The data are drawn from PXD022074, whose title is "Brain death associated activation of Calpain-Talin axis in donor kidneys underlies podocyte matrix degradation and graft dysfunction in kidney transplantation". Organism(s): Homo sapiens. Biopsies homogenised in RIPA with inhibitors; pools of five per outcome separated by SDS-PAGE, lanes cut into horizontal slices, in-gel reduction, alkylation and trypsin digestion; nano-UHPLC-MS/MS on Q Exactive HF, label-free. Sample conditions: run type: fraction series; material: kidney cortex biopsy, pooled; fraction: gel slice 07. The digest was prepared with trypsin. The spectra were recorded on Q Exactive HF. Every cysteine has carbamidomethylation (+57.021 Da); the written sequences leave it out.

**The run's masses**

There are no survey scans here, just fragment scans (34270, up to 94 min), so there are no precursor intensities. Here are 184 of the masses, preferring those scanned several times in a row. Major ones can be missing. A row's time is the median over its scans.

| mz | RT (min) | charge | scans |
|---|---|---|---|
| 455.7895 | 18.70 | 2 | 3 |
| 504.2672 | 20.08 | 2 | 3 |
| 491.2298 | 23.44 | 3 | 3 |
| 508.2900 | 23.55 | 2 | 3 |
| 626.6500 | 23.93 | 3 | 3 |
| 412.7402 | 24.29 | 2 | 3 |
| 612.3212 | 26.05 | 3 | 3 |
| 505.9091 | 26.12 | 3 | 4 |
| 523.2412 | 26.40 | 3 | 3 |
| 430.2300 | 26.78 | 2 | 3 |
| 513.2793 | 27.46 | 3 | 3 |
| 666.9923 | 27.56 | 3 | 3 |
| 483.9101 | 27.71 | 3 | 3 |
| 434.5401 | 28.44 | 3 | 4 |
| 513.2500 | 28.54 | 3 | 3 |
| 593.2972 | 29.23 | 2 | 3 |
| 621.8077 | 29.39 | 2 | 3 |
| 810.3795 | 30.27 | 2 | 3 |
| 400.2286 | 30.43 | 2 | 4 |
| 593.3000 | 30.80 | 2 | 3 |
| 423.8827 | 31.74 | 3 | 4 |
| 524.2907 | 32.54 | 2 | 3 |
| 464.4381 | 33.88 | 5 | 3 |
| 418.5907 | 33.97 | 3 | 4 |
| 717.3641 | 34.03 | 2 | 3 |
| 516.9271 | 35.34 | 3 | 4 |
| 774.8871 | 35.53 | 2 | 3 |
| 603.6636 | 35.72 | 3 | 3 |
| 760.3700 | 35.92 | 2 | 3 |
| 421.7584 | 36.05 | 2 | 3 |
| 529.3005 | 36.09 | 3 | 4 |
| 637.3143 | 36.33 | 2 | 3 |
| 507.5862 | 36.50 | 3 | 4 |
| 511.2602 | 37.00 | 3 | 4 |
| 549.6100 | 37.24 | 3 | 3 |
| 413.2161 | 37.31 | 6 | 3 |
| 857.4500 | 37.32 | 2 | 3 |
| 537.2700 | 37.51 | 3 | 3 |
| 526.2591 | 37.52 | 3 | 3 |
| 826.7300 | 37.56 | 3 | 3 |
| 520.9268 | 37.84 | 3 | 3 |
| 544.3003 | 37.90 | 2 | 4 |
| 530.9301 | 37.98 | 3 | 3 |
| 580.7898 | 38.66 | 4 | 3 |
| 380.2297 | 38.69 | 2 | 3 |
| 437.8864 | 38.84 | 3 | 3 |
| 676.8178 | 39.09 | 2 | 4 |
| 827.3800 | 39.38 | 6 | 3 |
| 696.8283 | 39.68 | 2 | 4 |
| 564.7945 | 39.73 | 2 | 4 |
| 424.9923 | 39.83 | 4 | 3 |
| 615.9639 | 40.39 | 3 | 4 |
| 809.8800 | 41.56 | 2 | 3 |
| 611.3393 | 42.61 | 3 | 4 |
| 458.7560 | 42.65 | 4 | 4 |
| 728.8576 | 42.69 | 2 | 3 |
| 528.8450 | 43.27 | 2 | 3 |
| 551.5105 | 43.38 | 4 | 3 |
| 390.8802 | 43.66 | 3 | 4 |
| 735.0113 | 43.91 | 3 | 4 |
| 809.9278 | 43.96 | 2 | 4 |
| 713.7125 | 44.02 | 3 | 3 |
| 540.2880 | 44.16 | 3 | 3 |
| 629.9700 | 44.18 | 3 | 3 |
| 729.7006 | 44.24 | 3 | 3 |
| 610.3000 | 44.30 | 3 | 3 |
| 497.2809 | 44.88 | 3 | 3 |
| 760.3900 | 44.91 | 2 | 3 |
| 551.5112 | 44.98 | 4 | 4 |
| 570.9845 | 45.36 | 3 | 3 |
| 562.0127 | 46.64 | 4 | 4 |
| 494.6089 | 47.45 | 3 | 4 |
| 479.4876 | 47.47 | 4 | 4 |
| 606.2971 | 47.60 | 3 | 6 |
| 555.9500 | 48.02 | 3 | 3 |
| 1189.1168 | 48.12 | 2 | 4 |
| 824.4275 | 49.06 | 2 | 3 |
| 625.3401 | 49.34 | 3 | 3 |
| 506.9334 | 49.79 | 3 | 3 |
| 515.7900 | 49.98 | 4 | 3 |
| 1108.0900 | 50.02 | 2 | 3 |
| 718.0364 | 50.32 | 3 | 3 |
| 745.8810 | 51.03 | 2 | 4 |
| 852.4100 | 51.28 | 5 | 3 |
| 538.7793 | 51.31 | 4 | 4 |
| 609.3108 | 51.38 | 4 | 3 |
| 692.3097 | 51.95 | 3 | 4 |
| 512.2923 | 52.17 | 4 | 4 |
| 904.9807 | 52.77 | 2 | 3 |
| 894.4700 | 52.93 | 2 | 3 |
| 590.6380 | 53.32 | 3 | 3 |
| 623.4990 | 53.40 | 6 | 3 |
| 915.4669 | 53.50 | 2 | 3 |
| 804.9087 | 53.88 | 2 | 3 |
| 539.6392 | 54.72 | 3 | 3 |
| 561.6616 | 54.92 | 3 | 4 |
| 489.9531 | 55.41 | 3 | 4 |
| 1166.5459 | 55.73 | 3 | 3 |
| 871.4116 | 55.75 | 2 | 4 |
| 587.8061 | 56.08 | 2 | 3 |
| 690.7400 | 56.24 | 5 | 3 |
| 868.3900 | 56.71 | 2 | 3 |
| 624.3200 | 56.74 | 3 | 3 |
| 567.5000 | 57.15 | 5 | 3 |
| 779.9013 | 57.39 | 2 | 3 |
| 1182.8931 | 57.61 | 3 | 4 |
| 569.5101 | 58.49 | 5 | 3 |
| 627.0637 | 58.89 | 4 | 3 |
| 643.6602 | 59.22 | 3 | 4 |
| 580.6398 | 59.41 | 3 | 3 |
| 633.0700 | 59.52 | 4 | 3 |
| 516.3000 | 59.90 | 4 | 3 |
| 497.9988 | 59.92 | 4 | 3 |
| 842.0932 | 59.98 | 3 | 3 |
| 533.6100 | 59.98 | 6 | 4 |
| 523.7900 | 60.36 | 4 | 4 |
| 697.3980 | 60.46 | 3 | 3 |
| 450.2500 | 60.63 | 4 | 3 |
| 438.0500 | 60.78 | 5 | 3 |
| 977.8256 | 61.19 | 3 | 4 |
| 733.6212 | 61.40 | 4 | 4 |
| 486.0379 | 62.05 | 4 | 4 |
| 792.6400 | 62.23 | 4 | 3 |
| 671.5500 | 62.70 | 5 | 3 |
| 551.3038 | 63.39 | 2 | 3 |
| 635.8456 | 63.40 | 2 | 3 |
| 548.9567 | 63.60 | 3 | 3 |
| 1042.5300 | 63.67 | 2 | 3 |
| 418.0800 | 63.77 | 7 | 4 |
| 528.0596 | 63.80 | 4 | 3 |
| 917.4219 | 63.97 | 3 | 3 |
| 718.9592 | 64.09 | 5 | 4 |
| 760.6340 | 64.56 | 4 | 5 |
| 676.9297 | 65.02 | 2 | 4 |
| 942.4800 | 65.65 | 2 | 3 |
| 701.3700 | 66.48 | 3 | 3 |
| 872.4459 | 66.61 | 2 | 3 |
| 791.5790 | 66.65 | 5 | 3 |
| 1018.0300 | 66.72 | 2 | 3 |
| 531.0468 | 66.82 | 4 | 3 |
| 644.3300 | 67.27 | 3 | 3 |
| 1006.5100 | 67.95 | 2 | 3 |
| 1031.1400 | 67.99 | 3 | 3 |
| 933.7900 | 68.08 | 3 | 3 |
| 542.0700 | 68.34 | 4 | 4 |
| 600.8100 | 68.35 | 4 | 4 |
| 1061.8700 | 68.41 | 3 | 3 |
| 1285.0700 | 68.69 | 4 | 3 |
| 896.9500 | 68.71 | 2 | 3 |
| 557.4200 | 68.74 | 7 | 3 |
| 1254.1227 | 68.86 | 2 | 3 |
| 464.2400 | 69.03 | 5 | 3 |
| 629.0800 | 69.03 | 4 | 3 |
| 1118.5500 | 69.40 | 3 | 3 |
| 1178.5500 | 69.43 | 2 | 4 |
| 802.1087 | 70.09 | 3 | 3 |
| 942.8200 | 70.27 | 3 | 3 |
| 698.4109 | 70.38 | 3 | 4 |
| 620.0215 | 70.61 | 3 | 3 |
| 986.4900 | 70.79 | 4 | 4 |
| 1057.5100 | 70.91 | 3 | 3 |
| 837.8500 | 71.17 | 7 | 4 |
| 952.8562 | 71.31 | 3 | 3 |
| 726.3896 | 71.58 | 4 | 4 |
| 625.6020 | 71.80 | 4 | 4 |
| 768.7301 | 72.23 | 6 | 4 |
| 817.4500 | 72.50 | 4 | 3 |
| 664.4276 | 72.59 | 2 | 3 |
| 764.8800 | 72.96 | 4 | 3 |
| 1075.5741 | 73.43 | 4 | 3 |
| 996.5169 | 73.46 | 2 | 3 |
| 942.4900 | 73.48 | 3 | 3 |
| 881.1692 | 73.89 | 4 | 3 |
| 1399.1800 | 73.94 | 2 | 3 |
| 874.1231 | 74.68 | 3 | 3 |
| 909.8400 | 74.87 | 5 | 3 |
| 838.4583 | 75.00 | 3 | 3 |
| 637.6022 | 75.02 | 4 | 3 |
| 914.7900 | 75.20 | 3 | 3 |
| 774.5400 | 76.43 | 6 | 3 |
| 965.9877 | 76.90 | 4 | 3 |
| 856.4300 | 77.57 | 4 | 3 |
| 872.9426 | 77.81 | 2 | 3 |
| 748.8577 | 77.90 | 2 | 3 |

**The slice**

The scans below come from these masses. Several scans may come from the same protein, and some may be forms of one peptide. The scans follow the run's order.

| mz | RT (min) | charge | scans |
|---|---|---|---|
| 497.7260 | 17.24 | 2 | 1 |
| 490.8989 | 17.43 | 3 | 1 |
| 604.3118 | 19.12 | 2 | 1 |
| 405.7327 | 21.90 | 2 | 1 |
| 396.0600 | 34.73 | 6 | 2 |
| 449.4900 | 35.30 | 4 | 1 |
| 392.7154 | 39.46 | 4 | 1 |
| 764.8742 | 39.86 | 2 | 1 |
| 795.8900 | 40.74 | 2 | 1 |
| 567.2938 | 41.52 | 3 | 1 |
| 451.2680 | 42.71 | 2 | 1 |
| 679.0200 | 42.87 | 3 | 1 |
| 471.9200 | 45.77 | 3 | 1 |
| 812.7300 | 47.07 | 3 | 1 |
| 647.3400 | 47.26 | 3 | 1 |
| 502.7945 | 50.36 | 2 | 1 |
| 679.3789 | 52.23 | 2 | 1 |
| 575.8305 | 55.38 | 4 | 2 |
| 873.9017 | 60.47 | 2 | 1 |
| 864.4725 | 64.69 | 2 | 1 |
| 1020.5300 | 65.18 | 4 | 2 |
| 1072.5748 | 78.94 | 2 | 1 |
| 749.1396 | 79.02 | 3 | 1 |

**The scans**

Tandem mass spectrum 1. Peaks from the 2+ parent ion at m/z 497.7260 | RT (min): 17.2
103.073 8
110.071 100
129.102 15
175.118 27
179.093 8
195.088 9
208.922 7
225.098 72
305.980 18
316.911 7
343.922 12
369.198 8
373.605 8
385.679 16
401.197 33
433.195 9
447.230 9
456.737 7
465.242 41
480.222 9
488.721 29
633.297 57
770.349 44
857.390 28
Peak assignments: 175.118 [y(1)], 447.230 [y(4)], 633.297 [y(6)], 770.349 [y(7)], 385.679 [y(7)^2+], 857.390 [y(8)], 225.098 [b(2)], 488.721 [prec-H2O^2+], 195.088 [int(HG)], 110.071 [immonium H]
Candidate: HSHGETGNR (99%)

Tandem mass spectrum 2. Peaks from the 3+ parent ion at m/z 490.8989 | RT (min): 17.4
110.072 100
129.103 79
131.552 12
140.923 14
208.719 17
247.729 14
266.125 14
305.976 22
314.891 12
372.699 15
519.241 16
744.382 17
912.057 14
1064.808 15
Peak assignments: 519.241 [y(4)], 744.382 [y(6)], 372.699 [y(6)^2+], 266.125 [b(2)], 129.103 [y(1)-H2O], 110.072 [immonium H]
Candidate: HQDTASSPKDQEK (90%)

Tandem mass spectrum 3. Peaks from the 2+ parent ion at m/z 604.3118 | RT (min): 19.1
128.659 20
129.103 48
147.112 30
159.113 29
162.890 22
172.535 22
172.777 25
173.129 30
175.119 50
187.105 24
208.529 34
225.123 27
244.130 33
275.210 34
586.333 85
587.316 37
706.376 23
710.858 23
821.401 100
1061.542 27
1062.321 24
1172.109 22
Peak assignments: 147.112 [y(1)], 275.210 [y(2)], 706.376 [y(6)], 821.401 [y(7)], 187.105 [b(2)], 129.103 [y(1)-H2O], 159.113 [a(2)]
Candidate: VSSIDSSEQKK (99%)

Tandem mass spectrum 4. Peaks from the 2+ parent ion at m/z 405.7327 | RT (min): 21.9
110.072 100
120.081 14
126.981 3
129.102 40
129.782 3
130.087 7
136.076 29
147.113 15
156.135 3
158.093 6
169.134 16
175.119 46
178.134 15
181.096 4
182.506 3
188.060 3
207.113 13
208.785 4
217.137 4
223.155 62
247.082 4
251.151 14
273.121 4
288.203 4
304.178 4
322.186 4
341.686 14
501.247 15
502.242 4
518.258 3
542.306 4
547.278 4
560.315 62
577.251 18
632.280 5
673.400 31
Peak assignments: 175.119 [y(1)], 288.203 [y(2)], 560.315 [y(5)], 673.400 [y(6)], 251.151 [b(2)], 322.186 [b(3)], 158.093 [y(1)-NH3], 542.306 [y(5)-H2O], 304.178 [b(3)-H2O], 223.155 [a(2)], 273.121 [int(ANS)], 110.072 [immonium H]
Candidate: HIANSIR (98%)

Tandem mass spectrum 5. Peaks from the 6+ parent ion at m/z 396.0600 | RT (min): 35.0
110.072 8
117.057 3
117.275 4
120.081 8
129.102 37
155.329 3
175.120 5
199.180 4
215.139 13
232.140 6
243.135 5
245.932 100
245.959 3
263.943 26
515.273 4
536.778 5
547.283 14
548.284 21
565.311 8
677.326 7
Peak assignments: no assignments
Candidate: unknown

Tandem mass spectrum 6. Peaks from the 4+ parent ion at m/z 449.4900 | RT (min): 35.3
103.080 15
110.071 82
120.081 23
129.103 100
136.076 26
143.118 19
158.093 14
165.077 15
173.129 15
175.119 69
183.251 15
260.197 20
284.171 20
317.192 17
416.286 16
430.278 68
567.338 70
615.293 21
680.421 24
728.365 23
Peak assignments: 175.119 [y(1)], 317.192 [y(3)], 430.278 [y(4)], 567.338 [y(5)], 284.171 [y(5)^2+], 680.421 [y(6)], 158.093 [y(1)-NH3], 110.071 [immonium H]
Candidate: VQDKDNSGATVLHLAAR (90%)

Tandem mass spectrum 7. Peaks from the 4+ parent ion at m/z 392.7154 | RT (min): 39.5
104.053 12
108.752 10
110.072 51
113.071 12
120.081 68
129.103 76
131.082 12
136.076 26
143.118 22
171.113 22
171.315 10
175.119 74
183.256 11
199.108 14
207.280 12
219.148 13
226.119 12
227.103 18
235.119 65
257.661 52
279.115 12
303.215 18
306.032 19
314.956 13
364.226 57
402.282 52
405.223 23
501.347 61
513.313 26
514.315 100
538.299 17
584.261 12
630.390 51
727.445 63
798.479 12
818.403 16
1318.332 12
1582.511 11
Peak assignments: 175.119 [y(1)], 303.215 [y(2)], 402.282 [y(3)], 501.347 [y(4)], 630.390 [y(5)], 727.445 [y(6)], 364.226 [y(6)^2+], 798.479 [y(7)], 405.223 [y(10)^3+], 129.103 [a(2)], 171.113 [int(TP-CO)], 199.108 [int(TP)], 227.103 [int(PE)], 235.119 [int(PH)], 279.115 [int(FM)], 584.261 [int(PHFMA)], 104.053 [immonium M], 110.072 [immonium H], 120.081 [immonium F]
Candidate: VGTPHFMAPEVVKR (99%)

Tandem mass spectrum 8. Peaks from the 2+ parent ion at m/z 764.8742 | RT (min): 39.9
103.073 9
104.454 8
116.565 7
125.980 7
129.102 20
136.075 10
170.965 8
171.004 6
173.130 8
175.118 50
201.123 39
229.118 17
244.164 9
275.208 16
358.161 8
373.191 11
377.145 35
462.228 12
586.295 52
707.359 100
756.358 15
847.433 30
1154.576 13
Peak assignments: no assignments
Candidate: unidentified

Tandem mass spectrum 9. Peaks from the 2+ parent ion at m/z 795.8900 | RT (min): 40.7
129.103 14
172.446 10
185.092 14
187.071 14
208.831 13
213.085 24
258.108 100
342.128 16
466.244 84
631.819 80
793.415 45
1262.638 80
Peak assignments: 466.244 [y(4)], 793.415 [y(7)], 1262.638 [y(11)], 631.819 [y(11)^2+], 187.071 [b(2)], 258.108 [b(3)], 185.092 [int(PD-CO)], 213.085 [int(PD)], 342.128 [int(PDE)]
Candidate: ADAAPDEKVLDSGFR (90%)

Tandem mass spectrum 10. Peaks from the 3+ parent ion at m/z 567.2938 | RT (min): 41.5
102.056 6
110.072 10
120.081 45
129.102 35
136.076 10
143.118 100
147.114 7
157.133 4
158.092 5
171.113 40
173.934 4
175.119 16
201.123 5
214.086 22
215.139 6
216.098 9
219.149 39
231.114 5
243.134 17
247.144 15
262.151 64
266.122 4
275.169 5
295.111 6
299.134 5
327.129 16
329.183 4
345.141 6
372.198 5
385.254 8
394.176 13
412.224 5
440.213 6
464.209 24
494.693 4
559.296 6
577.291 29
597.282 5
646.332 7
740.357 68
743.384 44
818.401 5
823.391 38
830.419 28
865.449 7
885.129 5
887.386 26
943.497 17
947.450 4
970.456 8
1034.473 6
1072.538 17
Peak assignments: 147.114 [y(1)], 275.169 [y(2)], 412.224 [y(3)], 559.296 [y(4)], 646.332 [y(5)], 743.384 [y(6)], 372.198 [y(6)^2+], 830.419 [y(7)], 943.497 [y(8)], 1072.538 [y(9)], 171.113 [b(2)], 129.102 [y(1)-H2O], 143.118 [a(2)], 216.098 [int(SGA)], 329.183 [int(SGAL)], 345.141 [int(ESGA)], 102.056 [immonium E], 110.072 [immonium H], 120.081 [immonium F]
Candidate: AVESGALELSPSFHQK (99%)

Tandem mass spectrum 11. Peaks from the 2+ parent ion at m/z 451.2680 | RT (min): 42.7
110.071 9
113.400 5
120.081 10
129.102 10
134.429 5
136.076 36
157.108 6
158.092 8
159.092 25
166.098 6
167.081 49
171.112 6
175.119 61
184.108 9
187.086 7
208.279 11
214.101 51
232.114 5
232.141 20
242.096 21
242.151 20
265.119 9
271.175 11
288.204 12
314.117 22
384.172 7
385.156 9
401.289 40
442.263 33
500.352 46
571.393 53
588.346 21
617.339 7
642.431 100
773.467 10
Peak assignments: 175.119 [y(1)], 288.204 [y(2)], 401.289 [y(3)], 500.352 [y(4)], 571.393 [y(5)], 642.431 [y(6)], 773.467 [y(7)], 157.108 [y(1)-H2O], 158.092 [y(1)-NH3], 271.175 [y(2)-NH3], 242.096 [b(2)-H2O], 314.117 [b(3)-NH3], 384.172 [b(4)-H2O], 385.156 [b(4)-NH3], 232.114 [a(2)], 442.263 [prec-H2O^2+], 171.112 [int(AV)], 242.151 [int(AAV)]
Candidate: QMAAVLLR (99%)

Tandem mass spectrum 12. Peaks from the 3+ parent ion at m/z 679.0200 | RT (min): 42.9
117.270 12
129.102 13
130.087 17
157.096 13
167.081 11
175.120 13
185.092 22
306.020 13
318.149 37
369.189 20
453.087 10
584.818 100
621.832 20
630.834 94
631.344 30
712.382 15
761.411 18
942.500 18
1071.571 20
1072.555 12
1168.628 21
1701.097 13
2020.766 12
Peak assignments: 175.120 [y(1)], 761.411 [y(6)], 1071.571 [y(9)], 1168.628 [y(10)], 584.818 [y(10)^2+], 712.382 [y(13)^2+], 185.092 [b(2)], 167.081 [b(2)-H2O], 157.096 [a(2)]
Candidate: SPEPSLPSAPPNVSEEKLR picked at isotope +1 (90%)

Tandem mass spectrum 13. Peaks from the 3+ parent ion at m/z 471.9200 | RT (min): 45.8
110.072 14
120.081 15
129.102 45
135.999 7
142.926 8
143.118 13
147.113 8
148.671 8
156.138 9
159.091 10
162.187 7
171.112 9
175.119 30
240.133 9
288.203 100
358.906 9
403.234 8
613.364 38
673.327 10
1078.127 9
Peak assignments: no assignments
Candidate: no peptide assigned

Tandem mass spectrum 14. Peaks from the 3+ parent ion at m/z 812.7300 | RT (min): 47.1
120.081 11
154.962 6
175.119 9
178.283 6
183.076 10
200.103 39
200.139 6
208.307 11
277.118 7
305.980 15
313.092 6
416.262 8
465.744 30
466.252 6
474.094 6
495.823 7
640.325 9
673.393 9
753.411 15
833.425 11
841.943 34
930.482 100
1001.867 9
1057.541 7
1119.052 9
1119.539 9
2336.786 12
Peak assignments: 175.119 [y(1)], 416.262 [y(4)], 673.393 [y(6)], 833.425 [y(7)], 930.482 [y(8)], 465.744 [y(8)^2+], 841.943 [y(15)^2+], 1119.052 [y(19)^2+], 200.103 [b(2)], 183.076 [b(2)-NH3], 200.139 [int(AK)], 277.118 [int(FE)], 640.325 [int(PAKDDL)], 120.081 [immonium F]
Candidate: AQFEYDPAKDDLIPCKEAGIR (90%)

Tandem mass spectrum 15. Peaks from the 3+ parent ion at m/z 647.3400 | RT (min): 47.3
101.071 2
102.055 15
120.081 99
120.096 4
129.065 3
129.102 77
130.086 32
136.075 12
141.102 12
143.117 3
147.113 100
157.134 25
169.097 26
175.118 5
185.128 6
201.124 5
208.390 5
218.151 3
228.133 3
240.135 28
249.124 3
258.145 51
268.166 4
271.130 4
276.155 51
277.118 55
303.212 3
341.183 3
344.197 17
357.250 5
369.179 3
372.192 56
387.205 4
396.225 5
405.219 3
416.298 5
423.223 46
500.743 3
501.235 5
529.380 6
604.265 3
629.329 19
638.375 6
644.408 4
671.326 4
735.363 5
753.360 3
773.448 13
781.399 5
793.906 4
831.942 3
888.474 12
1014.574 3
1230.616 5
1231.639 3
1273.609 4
Peak assignments: no assignments
Candidate: no confident match

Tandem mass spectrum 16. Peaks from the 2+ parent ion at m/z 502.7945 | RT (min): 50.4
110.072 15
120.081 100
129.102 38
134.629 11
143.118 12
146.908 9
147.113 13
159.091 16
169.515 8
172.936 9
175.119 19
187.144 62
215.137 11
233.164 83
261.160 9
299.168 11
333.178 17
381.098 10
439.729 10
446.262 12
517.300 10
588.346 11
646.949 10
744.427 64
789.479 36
Peak assignments: 147.113 [y(1)], 333.178 [y(3)], 446.262 [y(4)], 517.300 [y(5)], 744.427 [y(7)], 261.160 [b(2)], 129.102 [y(1)-H2O], 233.164 [a(2)], 120.081 [immonium F]
Candidate: FILNALGEK (90%)

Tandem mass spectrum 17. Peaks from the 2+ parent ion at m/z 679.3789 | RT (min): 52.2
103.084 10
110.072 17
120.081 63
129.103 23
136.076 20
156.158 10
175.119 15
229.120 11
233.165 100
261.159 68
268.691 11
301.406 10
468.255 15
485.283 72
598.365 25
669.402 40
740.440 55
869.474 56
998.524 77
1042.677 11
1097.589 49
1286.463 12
Peak assignments: 175.119 [y(1)], 485.283 [y(5)], 598.365 [y(6)], 669.402 [y(7)], 740.440 [y(8)], 869.474 [y(9)], 998.524 [y(10)], 1097.589 [y(11)], 261.159 [b(2)], 468.255 [y(5)-NH3], 233.165 [a(2)], 229.120 [int(VE)], 120.081 [immonium F]
Candidate: FLVEEAALPAAAR (99%)

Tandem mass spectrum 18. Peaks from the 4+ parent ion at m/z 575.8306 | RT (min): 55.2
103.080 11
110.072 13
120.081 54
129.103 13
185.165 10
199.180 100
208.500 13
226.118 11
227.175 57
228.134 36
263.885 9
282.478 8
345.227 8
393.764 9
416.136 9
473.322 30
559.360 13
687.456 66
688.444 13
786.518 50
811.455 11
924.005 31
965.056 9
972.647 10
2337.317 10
Peak assignments: 473.322 [y(4)], 687.456 [y(6)], 786.518 [y(7)], 393.764 [y(7)^2+], 811.455 [y(15)^2+], 924.005 [y(17)^2+], 227.175 [b(2)], 129.103 [y(1)-H2O], 199.180 [a(2)], 226.118 [int(PQ)], 228.134 [int(LN)], 120.081 [immonium F]
Candidate: ILLNPQDKDGSFSVVITGLRK (90%)

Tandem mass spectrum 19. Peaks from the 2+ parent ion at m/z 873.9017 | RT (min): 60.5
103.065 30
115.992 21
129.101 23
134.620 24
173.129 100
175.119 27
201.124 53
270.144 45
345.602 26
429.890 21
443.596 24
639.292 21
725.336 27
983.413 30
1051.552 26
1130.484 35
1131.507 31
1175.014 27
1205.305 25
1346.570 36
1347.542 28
Peak assignments: 175.119 [y(1)], 725.336 [y(6)], 983.413 [y(8)], 1130.484 [y(9)], 1346.570 [y(11)], 201.124 [b(2)], 270.144 [b(3)-H2O], 173.129 [a(2)]
Candidate: SLSLSEFEEGSYGWR (90%)

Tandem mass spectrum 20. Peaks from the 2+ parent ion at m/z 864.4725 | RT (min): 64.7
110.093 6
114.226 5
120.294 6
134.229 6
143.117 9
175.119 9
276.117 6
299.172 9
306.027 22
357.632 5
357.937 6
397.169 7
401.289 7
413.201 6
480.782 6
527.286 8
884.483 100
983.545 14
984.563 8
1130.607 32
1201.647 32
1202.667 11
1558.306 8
Peak assignments: 175.119 [y(1)], 401.289 [y(3)], 884.483 [y(8)], 983.545 [y(9)], 1130.607 [y(10)], 1201.647 [y(11)], 527.286 [b(5)], 397.169 [b(4)-NH3], 143.117 [a(2)], 299.172 [int(NLA)], 413.201 [int(SPDI)]
Candidate: GIENLAFVPSSPDILR (90%)

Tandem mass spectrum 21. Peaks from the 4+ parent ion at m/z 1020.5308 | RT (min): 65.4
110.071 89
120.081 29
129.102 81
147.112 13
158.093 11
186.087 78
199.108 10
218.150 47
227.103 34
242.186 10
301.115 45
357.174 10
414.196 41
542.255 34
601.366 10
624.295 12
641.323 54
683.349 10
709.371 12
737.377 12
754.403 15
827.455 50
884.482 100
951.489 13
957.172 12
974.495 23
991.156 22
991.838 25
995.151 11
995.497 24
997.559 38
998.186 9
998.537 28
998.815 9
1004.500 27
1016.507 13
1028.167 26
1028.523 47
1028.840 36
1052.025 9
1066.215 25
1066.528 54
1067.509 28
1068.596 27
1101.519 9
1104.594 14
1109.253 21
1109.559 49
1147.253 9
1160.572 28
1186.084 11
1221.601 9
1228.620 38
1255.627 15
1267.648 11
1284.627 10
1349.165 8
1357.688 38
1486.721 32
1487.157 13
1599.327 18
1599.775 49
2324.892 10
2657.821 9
Peak assignments: 147.112 [y(1)], 218.150 [y(2)], 601.366 [y(6)], 827.455 [y(8)], 884.482 [y(9)], 997.559 [y(10)], 1068.596 [y(11)], 1228.620 [y(12)], 683.349 [y(13)^2+], 709.371 [y(20)^3+], 991.156 [y(27)^3+], 1599.327 [y(29)^2+], 1066.528 [y(29)^3+], 1109.253 [y(30)^3+], 186.087 [b(2)], 301.115 [b(3)], 414.196 [b(4)], 542.255 [b(5)], 641.323 [b(6)], 754.403 [b(7)], 1357.688 [b(24)^2+], 1004.500 [b(26)^3+], 1028.167 [b(27)^3+], 129.102 [y(1)-H2O], 624.295 [b(6)-NH3], 737.377 [b(7)-NH3], 1349.165 [b(24)-NH3^2+], 158.093 [a(2)], 199.108 [int(PE-CO)], 227.103 [int(PE)], 242.186 [int(LK)], 357.174 [int(DLQ)], 110.071 [immonium H], 120.081 [immonium F]
Candidate: NADLQVLKPEPELVYEDLRGSVTFHCALGPEVANVAK (99%)

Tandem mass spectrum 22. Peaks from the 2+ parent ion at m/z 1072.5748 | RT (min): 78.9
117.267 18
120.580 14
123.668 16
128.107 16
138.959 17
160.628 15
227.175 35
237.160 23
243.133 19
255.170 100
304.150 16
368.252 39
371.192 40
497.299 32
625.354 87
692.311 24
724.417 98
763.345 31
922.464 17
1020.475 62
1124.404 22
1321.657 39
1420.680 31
Peak assignments: 692.311 [y(6)], 763.345 [y(7)], 1020.475 [y(10)], 1321.657 [y(13)], 255.170 [b(2)], 368.252 [b(3)], 497.299 [b(4)], 625.354 [b(5)], 724.417 [b(6)], 237.160 [b(2)-H2O], 128.107 [a(1)], 227.175 [a(2)], 243.133 [int(LE)], 371.192 [int(LEQ)]
Candidate: [Acetyl]-LVLEQVVTSIASVADTAEEK (40%)

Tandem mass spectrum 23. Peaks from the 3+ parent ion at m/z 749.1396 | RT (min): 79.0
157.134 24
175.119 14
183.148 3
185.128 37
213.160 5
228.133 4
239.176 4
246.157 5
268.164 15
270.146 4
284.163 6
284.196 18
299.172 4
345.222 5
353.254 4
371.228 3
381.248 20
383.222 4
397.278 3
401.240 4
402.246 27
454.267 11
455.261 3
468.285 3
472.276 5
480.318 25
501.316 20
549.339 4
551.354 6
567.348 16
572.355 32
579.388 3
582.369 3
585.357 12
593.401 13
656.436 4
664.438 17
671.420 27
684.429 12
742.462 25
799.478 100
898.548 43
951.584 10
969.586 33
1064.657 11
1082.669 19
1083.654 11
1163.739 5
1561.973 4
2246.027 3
Peak assignments: 175.119 [y(1)], 246.157 [y(2)], 345.222 [y(3)], 402.246 [y(4)], 501.316 [y(5)], 572.355 [y(6)], 671.420 [y(7)], 742.462 [y(8)], 799.478 [y(9)], 898.548 [y(10)], 969.586 [y(11)], 1082.669 [y(12)], 1561.973 [y(17)], 185.128 [b(2)], 284.196 [b(3)], 371.228 [b(4)], 472.276 [b(5)], 585.357 [b(6)], 684.429 [b(7)], 951.584 [b(10)], 1064.657 [b(11)], 1163.739 [b(12)], 454.267 [b(5)-H2O], 567.348 [b(6)-H2O], 157.134 [a(2)], 656.436 [a(7)], 213.160 [int(LV)], 228.133 [int(AVG)], 268.164 [int(PLG)], 299.172 [int(AVGA)], 381.248 [int(PLGL)], 397.278 [int(LVLA)], 401.240 [int(LVST)], 480.318 [int(PLGLV)], 593.401 [int(PLGLVL)]
Candidate: ALVSTLVPLGLVLAVGAVAVGVAR (99%)

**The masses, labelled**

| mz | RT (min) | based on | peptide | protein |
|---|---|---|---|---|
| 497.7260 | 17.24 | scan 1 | HSHGETGNR | DDX42 |
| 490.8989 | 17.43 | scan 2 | HQDTASSPKDQEK | ARHGAP12 |
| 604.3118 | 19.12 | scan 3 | VSSIDSSEQKK | ARHGAP12 |
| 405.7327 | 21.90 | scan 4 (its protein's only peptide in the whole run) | HIANSIR | WASHC4 (rests on one peptide) |
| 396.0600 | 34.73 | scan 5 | unassigned | - |
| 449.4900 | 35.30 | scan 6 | VQDKDNSGATVLHLAAR | ESPN |
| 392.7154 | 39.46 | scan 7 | VGTPHFMAPEVVKR | CASK |
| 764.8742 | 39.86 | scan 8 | unassigned | - |
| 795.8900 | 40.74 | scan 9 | ADAAPDEKVLDSGFR | PIGR |
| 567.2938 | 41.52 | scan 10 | AVESGALELSPSFHQK | VARS2 |
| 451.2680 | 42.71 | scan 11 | QMAAVLLR | IPO5 |
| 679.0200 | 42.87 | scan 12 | SPEPSLPSAPPNVSEEKLR picked at isotope +1 | SLCO4C1 |
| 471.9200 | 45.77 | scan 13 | unassigned | - |
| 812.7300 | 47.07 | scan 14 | AQFEYDPAKDDLIPCKEAGIR | CASK |
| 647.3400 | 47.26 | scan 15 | unassigned | - |
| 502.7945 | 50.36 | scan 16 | FILNALGEK | VARS2 |
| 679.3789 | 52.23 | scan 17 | FLVEEAALPAAAR | ESPN |
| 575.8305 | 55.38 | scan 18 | ILLNPQDKDGSFSVVITGLRK | PIGR |
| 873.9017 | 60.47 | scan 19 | SLSLSEFEEGSYGWR | SLCO4C1 |
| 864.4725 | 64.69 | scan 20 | GIENLAFVPSSPDILR | SLCO4C1 |
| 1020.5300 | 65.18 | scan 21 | NADLQVLKPEPELVYEDLRGSVTFHCALGPEVANVAK | PIGR |
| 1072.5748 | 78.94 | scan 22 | [Acetyl]-LVLEQVVTSIASVADTAEEK (only a guess) | IPO5, if the peptide is right |
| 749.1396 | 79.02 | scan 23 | ALVSTLVPLGLVLAVGAVAVGVAR | PIGR |

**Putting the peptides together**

- Scans 2 and 3: 2 peptides of Rho GTPase-activating protein 12 (ARHGAP12, Q8IWW6). These scans cover residues 454-466 and 615-625 of its 846 residues.
- Scans 6 and 17: 2 peptides of Espin (ESPN, B1AK53). These scans cover residues 54-66 and 97-113 of its 854 residues.
- Scans 7 and 14: 2 peptides of Peripheral plasma membrane protein CASK (CASK, O14936). These scans cover residues 180-193 and 619-639 of its 926 residues.
- Scans 9, 18, 21 and 23: 4 peptides of Polymeric immunoglobulin receptor (PIGR, P01833). These scans cover residues 232-268, 297-317, 578-592 and 639-662 of its 764 residues.
- Scans 10 and 16: 2 peptides of Valine--tRNA ligase, mitochondrial (VARS2, Q5ST30). These scans cover residues 494-509 and 755-763 of its 1063 residues.
- Scans 12, 19 and 20: 3 peptides of Solute carrier organic anion transporter family member 4C1 (SLCO4C1, Q6ZQN7). These scans cover residues 6-21 and 58-91 of its 724 residues.